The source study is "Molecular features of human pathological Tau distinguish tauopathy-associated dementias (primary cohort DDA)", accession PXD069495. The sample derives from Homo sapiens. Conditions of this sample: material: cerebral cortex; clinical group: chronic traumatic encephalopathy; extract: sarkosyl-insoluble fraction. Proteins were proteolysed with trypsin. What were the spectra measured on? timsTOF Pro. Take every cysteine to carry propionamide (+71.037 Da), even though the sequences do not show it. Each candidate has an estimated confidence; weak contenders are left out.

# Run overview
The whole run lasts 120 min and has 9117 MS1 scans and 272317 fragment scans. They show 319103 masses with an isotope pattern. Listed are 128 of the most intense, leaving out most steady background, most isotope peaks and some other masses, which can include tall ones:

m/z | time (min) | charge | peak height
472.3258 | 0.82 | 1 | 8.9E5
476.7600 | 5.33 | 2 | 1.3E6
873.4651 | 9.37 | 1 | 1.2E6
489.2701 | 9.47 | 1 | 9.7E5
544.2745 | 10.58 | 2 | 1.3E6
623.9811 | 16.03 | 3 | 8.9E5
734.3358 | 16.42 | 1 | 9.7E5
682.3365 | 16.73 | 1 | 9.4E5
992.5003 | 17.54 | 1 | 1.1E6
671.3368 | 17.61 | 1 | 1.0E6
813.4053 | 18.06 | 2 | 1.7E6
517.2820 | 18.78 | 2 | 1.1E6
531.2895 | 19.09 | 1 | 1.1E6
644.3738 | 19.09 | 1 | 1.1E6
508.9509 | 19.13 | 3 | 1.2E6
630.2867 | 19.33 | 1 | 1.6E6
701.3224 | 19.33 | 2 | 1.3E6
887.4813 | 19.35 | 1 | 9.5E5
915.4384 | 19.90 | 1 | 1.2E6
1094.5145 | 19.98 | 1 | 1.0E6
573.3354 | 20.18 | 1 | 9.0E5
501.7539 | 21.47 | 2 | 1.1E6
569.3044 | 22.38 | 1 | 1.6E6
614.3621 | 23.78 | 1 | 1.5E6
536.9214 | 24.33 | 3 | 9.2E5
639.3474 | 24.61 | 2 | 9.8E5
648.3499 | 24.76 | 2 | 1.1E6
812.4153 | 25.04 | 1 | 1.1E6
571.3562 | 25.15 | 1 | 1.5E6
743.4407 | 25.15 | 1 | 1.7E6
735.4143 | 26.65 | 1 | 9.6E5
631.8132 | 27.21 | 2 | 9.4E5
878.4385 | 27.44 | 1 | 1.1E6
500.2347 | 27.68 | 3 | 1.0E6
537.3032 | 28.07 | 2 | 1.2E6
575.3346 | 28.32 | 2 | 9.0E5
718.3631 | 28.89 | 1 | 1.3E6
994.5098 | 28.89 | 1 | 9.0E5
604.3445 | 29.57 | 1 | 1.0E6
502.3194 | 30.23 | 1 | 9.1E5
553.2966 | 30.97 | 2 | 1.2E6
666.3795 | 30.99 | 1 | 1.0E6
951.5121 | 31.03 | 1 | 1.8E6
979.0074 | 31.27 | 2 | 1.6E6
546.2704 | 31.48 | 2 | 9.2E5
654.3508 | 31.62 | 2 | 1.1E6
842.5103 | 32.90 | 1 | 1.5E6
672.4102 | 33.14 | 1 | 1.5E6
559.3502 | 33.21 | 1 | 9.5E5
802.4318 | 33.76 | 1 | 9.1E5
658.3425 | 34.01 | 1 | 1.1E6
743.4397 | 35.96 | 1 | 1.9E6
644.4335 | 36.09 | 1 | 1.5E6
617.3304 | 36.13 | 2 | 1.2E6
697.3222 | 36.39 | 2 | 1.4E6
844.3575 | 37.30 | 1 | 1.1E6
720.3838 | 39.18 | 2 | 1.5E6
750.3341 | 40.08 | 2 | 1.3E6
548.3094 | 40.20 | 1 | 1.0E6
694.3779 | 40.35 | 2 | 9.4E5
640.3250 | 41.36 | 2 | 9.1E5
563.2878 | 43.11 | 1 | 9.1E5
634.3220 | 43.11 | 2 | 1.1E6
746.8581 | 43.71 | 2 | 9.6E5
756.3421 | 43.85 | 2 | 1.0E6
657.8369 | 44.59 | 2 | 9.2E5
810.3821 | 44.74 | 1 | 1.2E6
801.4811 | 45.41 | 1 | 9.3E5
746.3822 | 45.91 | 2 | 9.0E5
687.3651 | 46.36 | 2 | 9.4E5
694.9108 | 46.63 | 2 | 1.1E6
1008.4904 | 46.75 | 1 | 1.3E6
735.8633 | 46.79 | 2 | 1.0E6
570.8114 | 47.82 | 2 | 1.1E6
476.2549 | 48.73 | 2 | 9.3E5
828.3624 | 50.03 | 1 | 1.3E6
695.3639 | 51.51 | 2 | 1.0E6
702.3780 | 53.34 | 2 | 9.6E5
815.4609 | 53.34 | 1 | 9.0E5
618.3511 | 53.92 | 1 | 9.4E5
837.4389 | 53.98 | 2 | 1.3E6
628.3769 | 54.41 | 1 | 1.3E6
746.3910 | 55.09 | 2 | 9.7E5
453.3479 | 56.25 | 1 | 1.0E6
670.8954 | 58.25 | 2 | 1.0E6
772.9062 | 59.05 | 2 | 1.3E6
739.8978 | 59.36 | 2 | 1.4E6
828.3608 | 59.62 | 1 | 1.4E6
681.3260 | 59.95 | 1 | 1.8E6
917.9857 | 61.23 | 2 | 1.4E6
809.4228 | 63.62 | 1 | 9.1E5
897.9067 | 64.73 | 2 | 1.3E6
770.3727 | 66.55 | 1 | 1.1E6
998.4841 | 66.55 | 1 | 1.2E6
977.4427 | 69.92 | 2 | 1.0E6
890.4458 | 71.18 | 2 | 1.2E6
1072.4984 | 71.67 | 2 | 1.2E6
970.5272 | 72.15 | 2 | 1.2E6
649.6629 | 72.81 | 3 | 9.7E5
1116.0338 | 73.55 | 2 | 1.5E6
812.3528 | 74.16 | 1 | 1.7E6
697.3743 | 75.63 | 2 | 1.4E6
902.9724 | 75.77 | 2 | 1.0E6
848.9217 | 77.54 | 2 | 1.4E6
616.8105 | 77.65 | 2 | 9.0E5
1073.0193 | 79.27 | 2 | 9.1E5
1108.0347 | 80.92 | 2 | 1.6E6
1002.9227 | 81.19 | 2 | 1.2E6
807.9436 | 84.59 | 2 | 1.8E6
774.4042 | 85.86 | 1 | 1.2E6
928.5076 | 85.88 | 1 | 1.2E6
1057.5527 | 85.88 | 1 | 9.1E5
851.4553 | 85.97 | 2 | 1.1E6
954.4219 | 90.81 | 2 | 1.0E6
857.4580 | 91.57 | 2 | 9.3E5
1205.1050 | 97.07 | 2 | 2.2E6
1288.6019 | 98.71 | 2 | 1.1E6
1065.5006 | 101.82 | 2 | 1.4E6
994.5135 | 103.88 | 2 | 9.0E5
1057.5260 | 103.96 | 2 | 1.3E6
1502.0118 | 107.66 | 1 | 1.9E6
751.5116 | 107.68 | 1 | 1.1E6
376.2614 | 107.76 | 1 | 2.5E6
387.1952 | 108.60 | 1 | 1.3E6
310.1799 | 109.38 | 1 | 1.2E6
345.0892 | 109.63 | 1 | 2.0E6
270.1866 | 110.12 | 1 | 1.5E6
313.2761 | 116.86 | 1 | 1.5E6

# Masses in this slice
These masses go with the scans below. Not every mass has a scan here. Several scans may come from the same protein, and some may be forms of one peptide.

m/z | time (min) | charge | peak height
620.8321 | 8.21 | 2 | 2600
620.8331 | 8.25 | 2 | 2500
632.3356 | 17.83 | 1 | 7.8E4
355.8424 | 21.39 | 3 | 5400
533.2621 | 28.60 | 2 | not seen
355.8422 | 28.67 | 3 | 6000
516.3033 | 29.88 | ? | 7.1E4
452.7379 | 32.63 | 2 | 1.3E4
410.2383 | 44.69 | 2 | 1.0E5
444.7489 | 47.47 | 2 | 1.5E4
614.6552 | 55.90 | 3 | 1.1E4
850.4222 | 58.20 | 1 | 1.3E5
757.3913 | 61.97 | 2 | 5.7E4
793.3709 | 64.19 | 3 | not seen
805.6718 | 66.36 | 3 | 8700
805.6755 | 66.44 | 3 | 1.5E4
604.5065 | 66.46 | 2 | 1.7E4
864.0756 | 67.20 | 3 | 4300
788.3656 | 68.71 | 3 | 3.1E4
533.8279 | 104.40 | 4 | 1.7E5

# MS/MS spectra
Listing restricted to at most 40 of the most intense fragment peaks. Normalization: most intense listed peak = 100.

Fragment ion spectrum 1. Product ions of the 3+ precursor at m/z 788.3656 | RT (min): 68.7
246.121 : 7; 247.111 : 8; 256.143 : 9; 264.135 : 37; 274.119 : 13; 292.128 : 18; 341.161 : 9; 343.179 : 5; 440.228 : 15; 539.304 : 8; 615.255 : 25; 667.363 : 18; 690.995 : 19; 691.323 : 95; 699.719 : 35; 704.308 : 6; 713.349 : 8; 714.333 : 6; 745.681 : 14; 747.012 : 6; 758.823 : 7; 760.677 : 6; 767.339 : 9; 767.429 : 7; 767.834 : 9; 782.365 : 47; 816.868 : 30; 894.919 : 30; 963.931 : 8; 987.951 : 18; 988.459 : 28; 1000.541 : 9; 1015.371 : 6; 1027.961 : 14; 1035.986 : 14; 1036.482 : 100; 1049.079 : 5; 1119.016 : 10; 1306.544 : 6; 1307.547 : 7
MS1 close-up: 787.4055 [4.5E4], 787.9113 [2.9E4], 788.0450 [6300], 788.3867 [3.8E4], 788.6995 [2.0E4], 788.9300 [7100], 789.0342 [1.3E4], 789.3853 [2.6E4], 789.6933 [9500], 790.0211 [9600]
Likeliest peptide: QYPWGVVQVEN(deam)ENHCDFVK
Assignment confidence: tentative
Could also be: QYPWGVVQVENEN(deam)HCDFVK - tentative
The site of the modification is ambiguous.
Fragment ions for the leading candidate: 264.135 = a2, 274.119 = b2-18, 292.128 = b2, 341.161 = int. PWG, 343.179 = int. WGV, 440.228 = int. PWGV, 615.255 = b5-17, 691.323 = y17(3+), 713.349 = b6-18, 714.333 = b6-17, 745.681 = y18(3+), 758.823 = y12-17(2+), 767.339 = y12(2+), 782.365 = p-18(3+), 816.868 = y13(2+), 894.919 = y15(2+), 987.951 = y16(2+), 988.459 = y16(2+) M+1, 1027.961 = y17-17(2+), 1036.482 = y17(2+), 1306.544 = y10, 1307.547 = y10 M+1

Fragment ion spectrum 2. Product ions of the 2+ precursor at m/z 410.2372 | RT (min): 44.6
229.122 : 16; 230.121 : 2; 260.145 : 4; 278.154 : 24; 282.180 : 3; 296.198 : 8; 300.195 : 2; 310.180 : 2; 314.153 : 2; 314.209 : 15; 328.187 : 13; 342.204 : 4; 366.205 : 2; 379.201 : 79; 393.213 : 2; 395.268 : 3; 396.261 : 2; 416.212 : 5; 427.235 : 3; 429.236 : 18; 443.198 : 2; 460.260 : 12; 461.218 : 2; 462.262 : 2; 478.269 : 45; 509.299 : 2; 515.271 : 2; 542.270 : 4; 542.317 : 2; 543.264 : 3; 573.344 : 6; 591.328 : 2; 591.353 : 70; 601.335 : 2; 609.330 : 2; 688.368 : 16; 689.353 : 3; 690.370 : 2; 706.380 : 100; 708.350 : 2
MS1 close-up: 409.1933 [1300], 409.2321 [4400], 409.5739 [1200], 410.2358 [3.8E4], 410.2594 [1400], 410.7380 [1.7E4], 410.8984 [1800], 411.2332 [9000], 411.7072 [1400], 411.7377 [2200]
Likeliest peptide: LDLVTMK
Assignment confidence: confident
Fragment ions: 229.122 = b2, 260.145 = y2-18, 278.154 = y2, 314.209 = a3, 328.187 = int. DLV, 342.204 = b3, 379.201 = y3, 429.236 = int. DLVT, 460.260 = y4-18, 478.269 = y4, 542.317 = b5, 573.344 = y5-18, 591.353 = y5, 688.368 = y6-18, 689.353 = y6-17, 706.380 = y6

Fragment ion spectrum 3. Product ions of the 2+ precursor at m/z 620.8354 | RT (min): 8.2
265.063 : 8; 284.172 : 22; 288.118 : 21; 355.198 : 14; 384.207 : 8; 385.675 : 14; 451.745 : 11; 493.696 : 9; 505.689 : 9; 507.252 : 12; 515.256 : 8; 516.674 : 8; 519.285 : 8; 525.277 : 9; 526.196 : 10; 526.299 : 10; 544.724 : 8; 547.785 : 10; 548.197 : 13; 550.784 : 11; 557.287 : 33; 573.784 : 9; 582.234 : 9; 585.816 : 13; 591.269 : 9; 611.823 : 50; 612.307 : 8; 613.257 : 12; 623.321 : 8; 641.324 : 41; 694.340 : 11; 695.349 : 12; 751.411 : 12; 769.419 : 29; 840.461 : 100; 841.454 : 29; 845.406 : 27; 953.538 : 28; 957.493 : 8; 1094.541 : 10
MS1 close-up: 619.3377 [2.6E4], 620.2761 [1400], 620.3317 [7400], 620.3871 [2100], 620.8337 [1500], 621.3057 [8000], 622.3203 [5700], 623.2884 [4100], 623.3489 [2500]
Likeliest peptide: ADTIAKN(deam)ELHK
Assignment confidence: confident
Fragment ions: 284.172 = y2, 288.118 = b3, 519.285 = y9-17(2+), 526.299 = y4, 547.785 = b10(2+), 611.823 = p-18(2+), 612.307 = p-17(2+), 623.321 = y5-18, 641.324 = y5, 751.411 = y6-18, 769.419 = y6, 840.461 = y7, 953.538 = y8, 957.493 = b9, 1094.541 = b10

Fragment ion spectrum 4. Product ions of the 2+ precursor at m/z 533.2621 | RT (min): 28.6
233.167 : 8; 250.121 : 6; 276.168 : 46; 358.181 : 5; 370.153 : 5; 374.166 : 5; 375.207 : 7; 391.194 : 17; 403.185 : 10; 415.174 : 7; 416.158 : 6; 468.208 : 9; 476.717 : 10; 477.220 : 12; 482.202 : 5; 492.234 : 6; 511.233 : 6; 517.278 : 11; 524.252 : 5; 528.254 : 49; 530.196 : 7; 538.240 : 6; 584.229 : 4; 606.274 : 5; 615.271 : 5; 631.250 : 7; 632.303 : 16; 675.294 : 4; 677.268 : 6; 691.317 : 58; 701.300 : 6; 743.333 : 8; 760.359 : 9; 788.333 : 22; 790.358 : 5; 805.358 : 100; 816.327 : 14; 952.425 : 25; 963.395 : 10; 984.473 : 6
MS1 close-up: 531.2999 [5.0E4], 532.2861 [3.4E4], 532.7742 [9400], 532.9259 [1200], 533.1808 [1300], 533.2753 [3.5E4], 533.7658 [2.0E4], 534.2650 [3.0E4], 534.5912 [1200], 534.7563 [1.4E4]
Likeliest peptide: LFNYHDTR
Assignment confidence: confident
Fragment ions: 233.167 = a2, 276.168 = y2, 358.181 = b3-17, 374.166 = y3-17, 375.207 = b3, 391.194 = y3, 403.185 = y6(2+), 415.174 = int. NYH, 416.158 = int. YHD, 468.208 = y7-17(2+), 476.717 = y7(2+), 511.233 = y4-17, 524.252 = p-18(2+), 528.254 = y4, 691.317 = y5, 788.333 = y6-17, 790.358 = b6, 805.358 = y6, 952.425 = y7

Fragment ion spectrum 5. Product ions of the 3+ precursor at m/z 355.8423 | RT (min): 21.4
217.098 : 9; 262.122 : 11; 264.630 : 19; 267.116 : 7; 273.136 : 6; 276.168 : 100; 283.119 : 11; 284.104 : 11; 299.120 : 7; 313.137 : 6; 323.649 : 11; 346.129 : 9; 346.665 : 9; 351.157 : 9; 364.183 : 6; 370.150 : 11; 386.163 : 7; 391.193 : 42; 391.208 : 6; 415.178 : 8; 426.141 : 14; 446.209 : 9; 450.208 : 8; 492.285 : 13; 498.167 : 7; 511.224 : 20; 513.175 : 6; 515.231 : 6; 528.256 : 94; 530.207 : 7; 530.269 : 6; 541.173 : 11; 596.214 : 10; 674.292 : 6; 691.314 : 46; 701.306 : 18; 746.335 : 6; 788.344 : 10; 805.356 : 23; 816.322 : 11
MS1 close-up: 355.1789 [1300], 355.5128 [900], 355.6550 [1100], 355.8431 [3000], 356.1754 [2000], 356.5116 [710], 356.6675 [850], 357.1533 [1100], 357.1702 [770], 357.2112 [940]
The same neutral mass as scan 4, at another charge, but 7 min earlier. Recurring here: that scan's y2, y3, y4, y5 and y6.
Likeliest peptide: LFNYHDTR
Assignment confidence: confident
Fragment ions: 264.630 = y4(2+), 276.168 = y2, 391.193 = y3, 446.209 = b7(2+), 511.224 = y4-17, 528.256 = y4, 674.292 = y5-17, 691.314 = y5, 788.344 = y6-17, 805.356 = y6

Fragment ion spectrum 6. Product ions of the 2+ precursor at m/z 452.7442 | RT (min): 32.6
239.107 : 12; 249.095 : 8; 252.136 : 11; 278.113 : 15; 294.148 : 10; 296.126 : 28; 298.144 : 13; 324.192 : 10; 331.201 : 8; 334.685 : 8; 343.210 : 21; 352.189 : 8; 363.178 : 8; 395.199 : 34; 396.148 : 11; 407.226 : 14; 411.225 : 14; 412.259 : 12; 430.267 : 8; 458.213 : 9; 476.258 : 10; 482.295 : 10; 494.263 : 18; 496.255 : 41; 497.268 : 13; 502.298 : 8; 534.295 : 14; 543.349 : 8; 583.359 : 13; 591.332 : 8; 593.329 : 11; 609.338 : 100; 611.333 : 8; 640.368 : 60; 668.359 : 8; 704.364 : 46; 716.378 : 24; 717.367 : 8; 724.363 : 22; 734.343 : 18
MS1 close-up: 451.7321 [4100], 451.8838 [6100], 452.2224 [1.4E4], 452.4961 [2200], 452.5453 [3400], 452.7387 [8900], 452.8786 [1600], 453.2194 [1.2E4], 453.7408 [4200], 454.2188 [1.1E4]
Likeliest peptide: SLD(-h2o)LVTM(ox)K
Assignment confidence: fairly confident
Fragment ions: 294.148 = y2, 298.144 = b3, 324.192 = int. LD(-h2o)L, 395.199 = y3, 411.225 = b4, 430.267 = y4-64, 476.258 = y4-18, 494.263 = y4, 543.349 = y5-64, 593.329 = b6-18, 611.333 = b6, 640.368 = y6-64, 704.364 = y6

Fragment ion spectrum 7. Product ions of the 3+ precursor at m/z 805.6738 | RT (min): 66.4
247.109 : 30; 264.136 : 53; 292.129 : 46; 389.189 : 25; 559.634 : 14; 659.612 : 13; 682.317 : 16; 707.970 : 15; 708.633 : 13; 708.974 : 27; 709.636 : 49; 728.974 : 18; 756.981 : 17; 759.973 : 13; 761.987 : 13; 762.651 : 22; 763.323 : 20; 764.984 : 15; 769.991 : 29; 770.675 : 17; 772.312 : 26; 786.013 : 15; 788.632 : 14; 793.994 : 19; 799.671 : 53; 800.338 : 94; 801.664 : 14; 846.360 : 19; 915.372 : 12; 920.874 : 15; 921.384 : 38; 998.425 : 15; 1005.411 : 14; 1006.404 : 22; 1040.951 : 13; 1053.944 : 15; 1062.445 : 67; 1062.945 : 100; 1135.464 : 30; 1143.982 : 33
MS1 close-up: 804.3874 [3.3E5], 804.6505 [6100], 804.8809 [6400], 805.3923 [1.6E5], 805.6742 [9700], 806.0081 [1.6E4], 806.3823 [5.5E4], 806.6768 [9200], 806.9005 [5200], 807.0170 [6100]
Likeliest peptide: QYPWGVVQVENENHCDFVK and an iron(III) ion in place of three protons (+52.911 Da), position not fixed by the fragments
Assignment confidence: doubtful
Fragment ions: 264.136 = a2, 292.129 = b2, 389.189 = b3, 682.317 = y5, 708.633 = y17(3+), 799.671 = p-18(3+), 920.874 = y15(2+), 1005.411 = y16-17(2+), 1053.944 = y17-17(2+), 1062.445 = y17(2+), 1062.945 = y17(2+) M+1, 1135.464 = y18-17(2+), 1143.982 = y18(2+)

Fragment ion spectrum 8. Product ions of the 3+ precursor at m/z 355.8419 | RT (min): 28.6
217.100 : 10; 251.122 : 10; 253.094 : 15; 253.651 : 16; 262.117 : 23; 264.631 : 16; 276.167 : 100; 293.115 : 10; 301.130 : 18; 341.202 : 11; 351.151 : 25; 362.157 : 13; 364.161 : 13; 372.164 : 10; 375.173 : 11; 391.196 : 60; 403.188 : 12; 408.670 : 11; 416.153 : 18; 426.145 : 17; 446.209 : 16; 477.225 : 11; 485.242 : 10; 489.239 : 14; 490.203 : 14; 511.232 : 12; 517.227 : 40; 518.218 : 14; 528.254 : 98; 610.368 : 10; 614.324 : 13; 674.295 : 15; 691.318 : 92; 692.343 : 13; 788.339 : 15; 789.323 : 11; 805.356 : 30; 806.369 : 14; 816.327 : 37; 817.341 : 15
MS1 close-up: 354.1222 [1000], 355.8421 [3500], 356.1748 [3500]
Same precursor as scan 5, but 7 min later. The peaks in common include scan 5's b7(2+), y2, y3, y4, y4(2+), y5 and y6.
Likeliest peptide: LFNYHDTR
Assignment confidence: confident
Fragment ions: 253.094 = int. HD, 262.117 = int. FN, 264.631 = y4(2+), 276.167 = y2, 301.130 = int. YH, 391.196 = y3, 403.188 = y6(2+), 446.209 = b7(2+), 511.232 = y4-17, 528.254 = y4, 674.295 = y5-17, 691.318 = y5, 788.339 = y6-17, 805.356 = y6

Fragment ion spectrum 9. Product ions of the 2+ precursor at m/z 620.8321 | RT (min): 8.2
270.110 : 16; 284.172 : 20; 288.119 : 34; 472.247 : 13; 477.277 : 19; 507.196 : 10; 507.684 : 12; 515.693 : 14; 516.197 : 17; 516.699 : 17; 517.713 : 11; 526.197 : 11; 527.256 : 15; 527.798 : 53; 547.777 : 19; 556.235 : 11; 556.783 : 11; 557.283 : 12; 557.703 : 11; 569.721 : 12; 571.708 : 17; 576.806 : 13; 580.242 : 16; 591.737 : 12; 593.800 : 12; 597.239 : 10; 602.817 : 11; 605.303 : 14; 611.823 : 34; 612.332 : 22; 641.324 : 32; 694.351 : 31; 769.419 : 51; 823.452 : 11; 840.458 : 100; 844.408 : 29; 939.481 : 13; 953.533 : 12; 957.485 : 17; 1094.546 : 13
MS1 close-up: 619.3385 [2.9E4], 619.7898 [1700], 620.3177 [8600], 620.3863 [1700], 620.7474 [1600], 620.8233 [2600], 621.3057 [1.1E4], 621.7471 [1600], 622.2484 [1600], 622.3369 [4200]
Same precursor as scan 3 and at about the same time. The peaks in common include scan 3's b9, b10, b10(2+), y2, y5, y6, y7 and y8.
Likeliest peptide: ADTIAKN(deam)ELHK
Assignment confidence: fairly confident
Fragment ions: 270.110 = b3-18, 284.172 = y2, 288.119 = b3, 477.277 = y8(2+), 527.798 = y9(2+), 547.777 = b10(2+), 576.806 = y10-17(2+), 611.823 = p-18(2+), 641.324 = y5, 769.419 = y6, 840.458 = y7, 844.408 = b8, 939.481 = b9-18, 953.533 = y8, 957.485 = b9, 1094.546 = b10

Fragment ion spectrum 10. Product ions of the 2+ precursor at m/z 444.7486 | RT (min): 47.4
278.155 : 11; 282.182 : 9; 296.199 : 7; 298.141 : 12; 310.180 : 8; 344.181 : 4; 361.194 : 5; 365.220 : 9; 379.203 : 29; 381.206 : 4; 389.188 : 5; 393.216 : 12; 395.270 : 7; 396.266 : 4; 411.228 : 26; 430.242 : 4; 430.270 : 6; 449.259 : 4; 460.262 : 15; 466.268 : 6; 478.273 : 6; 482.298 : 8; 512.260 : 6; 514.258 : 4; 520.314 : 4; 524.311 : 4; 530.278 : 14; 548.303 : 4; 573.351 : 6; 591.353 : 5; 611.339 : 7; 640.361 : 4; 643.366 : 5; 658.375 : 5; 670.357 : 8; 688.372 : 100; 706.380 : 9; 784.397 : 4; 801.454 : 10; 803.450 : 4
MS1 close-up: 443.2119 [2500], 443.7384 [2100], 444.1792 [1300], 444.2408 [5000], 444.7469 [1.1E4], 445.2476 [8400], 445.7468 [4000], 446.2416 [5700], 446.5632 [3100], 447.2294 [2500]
Compared with scan 6, this peptide measures about 15.99 Da lighter. The peaks in common include that scan's b3, b4 and b6. Moved by the same mass: scan 6's y2 to 278.155, y3 to 379.203, y4 to 478.273, y6 to 688.372.
Likeliest peptide: SLD(-h2o)LVTMK
Assignment confidence: fairly confident
Fragment ions: 278.155 = y2, 298.141 = b3, 310.180 = int. D(-h2o)LV, 361.194 = y3-18, 379.203 = y3, 393.216 = b4-18, 411.228 = b4, 460.262 = y4-18, 478.273 = y4, 573.351 = y5-18, 591.353 = y5, 611.339 = b6, 670.357 = y6-18, 688.372 = y6, 801.454 = y7

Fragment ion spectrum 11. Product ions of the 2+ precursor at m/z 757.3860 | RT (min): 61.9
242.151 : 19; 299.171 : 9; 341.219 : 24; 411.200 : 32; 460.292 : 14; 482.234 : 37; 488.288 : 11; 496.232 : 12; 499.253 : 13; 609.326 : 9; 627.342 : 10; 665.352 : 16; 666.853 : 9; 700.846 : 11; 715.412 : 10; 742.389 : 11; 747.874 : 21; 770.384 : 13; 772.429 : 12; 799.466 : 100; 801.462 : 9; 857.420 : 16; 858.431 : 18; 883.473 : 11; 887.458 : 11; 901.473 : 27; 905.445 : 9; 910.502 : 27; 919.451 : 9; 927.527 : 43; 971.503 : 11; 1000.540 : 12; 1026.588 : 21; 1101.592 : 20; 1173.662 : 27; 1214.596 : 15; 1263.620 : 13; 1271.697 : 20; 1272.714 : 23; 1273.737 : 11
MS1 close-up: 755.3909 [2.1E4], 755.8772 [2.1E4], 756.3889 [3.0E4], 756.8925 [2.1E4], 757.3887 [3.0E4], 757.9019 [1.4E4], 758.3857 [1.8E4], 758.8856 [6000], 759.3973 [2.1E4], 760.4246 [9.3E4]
Likeliest peptide: IHACLYFIAPTGH
Assignment confidence: confident
Fragment ions: 411.200 = y4, 482.234 = y5, 496.232 = b4, 609.326 = b5, 700.846 = y12(2+), 742.389 = y7, 887.458 = y8-18, 905.445 = y8, 919.451 = b7, 1000.540 = y9-18, 1263.620 = y11

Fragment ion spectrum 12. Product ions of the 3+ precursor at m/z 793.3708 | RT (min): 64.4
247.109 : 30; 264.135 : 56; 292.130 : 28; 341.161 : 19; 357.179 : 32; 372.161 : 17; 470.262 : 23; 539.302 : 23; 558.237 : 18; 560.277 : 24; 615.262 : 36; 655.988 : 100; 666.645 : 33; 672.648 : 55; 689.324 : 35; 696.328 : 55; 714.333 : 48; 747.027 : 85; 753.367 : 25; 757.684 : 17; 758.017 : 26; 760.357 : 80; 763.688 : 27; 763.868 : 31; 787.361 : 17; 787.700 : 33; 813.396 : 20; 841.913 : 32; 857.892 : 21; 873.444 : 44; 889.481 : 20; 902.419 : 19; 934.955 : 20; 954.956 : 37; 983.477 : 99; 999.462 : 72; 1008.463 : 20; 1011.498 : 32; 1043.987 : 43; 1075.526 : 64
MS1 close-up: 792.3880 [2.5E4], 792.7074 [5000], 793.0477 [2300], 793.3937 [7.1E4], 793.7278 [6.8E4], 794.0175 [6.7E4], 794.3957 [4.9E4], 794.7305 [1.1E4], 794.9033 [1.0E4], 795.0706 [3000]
Likeliest peptide: QYPWGVVQVENENH(ox)CDFVK
Assignment confidence: doubtful
Fragment ions: 264.135 = a2, 292.130 = b2, 341.161 = int. PWG, 357.179 = int. QVE, 372.161 = b3-17, 558.237 = b4-17, 615.262 = b5-17, 696.328 = y17(3+), 714.333 = b6-17, 787.361 = p-18(3+), 787.700 = p-17(3+), 813.396 = b7-17, 902.419 = y15(2+), 1043.987 = y17(2+)

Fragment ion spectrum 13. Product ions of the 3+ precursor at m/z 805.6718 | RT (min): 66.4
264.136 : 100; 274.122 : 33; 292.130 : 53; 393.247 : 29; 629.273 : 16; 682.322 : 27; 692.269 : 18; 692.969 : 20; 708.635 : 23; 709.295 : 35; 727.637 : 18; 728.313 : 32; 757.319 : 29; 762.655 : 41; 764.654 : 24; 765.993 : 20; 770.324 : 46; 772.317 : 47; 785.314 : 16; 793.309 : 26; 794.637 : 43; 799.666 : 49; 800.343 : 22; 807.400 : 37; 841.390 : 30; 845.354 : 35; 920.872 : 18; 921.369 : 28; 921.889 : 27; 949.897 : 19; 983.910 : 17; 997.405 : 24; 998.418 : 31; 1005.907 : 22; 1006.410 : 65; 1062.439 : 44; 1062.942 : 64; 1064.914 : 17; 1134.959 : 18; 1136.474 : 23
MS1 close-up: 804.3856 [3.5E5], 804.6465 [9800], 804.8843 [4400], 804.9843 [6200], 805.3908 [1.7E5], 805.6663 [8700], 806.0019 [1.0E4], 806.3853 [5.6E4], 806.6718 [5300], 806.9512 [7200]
Likeliest peptide: QYPWGVVQVENENHCDFVK with an iron(III) ion in place of three protons (+52.911 Da) (unlocalised)
Assignment confidence: tentative
Fragment ions: 264.136 = a2, 274.122 = b2-18, 292.130 = b2, 393.247 = y3, 682.322 = y5, 708.635 = y17(3+), 793.309 = y12(2+), 799.666 = p-18(3+), 920.872 = y15(2+), 921.369 = y15(2+) M+1, 1062.439 = y17(2+), 1062.942 = y17(2+) M+1, 1134.959 = b18(2+)

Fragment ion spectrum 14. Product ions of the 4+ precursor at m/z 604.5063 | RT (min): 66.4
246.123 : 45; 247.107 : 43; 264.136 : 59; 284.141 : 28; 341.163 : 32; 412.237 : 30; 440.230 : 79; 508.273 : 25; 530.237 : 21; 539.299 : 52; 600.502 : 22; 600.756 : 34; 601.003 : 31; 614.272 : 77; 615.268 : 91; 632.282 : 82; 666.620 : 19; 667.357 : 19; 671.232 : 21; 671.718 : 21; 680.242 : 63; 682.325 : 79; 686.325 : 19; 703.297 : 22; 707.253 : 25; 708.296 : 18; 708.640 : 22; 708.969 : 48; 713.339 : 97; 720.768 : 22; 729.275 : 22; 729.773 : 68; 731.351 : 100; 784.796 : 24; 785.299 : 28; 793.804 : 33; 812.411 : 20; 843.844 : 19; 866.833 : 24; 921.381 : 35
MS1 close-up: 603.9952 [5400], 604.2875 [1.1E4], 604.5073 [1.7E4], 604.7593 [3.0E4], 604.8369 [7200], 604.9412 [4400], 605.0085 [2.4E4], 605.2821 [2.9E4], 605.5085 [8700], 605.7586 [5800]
Likeliest peptide: QYPWGVVQVENENHCDFVK plus an iron(III) ion in place of three protons (+52.911 Da), site not determined
Assignment confidence: tentative
Fragment ions: 264.136 = a2, 284.141 = int. PW, 341.163 = int. PWG, 440.230 = int. PWGV, 508.273 = y4, 539.299 = int. PWGVV, 614.272 = b5-18, 615.268 = b5-17, 632.282 = b5, 667.357 = int. PWGVVQ, 671.232 = y10-17(2+), 682.325 = y5, 708.640 = y17(3+), 708.969 = y17(3+) M+1, 713.339 = b6-18, 720.768 = y11-17(2+), 729.275 = y11(2+), 731.351 = b6, 784.796 = y12-17(2+), 785.299 = y12-17(2+) M+1, 812.411 = b7-18

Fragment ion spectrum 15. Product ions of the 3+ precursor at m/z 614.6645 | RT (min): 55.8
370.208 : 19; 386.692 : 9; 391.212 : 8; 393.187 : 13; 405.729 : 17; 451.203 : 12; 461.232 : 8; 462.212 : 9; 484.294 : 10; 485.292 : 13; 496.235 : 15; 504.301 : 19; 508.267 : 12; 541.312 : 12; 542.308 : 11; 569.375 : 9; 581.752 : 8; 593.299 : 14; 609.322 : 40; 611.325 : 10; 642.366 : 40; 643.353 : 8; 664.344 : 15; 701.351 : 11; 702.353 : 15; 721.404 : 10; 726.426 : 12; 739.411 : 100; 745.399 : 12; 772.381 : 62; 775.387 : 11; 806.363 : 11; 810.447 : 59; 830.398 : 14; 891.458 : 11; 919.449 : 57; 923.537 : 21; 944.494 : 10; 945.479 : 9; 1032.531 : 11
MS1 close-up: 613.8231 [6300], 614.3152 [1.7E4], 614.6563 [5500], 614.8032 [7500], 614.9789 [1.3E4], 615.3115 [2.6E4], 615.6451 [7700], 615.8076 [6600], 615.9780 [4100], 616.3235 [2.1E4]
Relative to scan 11, this peptide measures about 328.21 Da heavier. The peaks in common include that scan's b4, b5 and b7. Moved by the same mass: scan 11's y4 to 739.411 (y7 here), y5 to 810.447 (y8 here).
Likeliest peptide: IHACLYFIAPTGHSLK
Assignment confidence: confident
Fragment ions: 370.208 = y7(2+), 386.692 = b6(2+), 393.187 = int. PTGH, 405.729 = y8(2+), 451.203 = int. CLY, 484.294 = y4, 496.235 = b4, 541.312 = y5, 609.322 = b5, 642.366 = y6, 721.404 = y7-18, 739.411 = y7, 772.381 = b6, 810.447 = y8, 891.458 = a7, 919.449 = b7, 923.537 = y9, 1032.531 = b8

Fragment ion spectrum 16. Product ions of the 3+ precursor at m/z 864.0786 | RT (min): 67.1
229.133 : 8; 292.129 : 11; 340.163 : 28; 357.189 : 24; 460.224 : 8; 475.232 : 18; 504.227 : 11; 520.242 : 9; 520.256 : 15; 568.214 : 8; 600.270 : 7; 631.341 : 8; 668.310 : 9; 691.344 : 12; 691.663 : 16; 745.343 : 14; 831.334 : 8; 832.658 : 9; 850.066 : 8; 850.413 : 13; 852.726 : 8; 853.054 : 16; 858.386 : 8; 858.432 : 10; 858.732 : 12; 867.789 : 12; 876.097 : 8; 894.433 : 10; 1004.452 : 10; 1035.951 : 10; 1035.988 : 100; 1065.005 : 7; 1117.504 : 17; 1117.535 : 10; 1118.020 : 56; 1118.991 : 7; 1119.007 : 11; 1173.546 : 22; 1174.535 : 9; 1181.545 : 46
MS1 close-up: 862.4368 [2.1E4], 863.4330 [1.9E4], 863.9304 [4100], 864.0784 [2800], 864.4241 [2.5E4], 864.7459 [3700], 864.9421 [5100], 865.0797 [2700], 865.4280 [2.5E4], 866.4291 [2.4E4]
Likeliest peptide: AR(cit)QYPWGVVQVENENHCDFVK
Assignment confidence: tentative
Fragment ions: 229.133 = b2, 292.129 = int. QY, 340.163 = b3-17, 357.189 = b3, 504.227 = int. YPWG, 520.256 = b4, 600.270 = b5-17, 858.386 = p-17(3+), 894.433 = y15(2+), 1035.988 = y17(2+), 1117.535 = y18(2+), 1181.545 = y19(2+)

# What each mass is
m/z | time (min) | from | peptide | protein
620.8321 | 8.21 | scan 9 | ADTIAKN(deam)ELHK | SEPTIN11
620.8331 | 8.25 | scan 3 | ADTIAKN(deam)ELHK | SEPTIN11
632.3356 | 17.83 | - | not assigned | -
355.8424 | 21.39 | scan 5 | LFNYHDTR | SEPTIN11
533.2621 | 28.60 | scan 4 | LFNYHDTR | SEPTIN11
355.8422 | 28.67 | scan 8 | LFNYHDTR | SEPTIN11
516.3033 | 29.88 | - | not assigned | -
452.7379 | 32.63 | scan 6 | SLD(-h2o)LVTM(ox)K | SEPTIN11 (or a close relative)
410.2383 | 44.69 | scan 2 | LDLVTMK | SEPTIN11 (or a close relative)
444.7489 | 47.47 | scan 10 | SLD(-h2o)LVTMK | SEPTIN11 (or a close relative)
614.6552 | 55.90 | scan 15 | IHACLYFIAPTGHSLK | SEPTIN11
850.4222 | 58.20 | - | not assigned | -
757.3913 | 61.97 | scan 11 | IHACLYFIAPTGH | SEPTIN11
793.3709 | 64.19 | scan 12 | QYPWGVVQVENENH(ox)CDFVK (only a guess) | SEPTIN11 (or a close relative), if the peptide is right
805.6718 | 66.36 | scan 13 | QYPWGVVQVENENHCDFVK with an iron(III) ion in place of three protons (+52.911 Da); the site is not settled (only a guess) | SEPTIN11 (or a close relative), if the peptide is right
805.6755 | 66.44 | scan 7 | QYPWGVVQVENENHCDFVK + an iron(III) ion in place of three protons (+52.911 Da) (site open) (only a guess) | SEPTIN11 (or a close relative), if the peptide is right
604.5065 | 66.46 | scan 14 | QYPWGVVQVENENHCDFVK + an iron(III) ion in place of three protons (+52.911 Da) (site open) (only a guess) | SEPTIN11 (or a close relative), if the peptide is right
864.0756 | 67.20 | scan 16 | AR(cit)QYPWGVVQVENENHCDFVK (only a guess) | SEPTIN11 (or a close relative), if the peptide is right
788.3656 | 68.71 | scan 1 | QYPWGVVQVEN(deam)ENHCDFVK (only a guess) | SEPTIN11 (or a close relative), if the peptide is right
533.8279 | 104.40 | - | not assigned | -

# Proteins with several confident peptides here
- Scans 2, 3, 4, 5, 6, 8, 9, 10, 11 and 15: 6 peptides of Septin-11 (SEPTIN11, Q9NVA2). These scans cover residues 139-170 and 185-195 of its 429 residues. 2 of the peptides could also come from a close relative. Scans 1, 7, 12, 13, 14 and 16 may belong here too.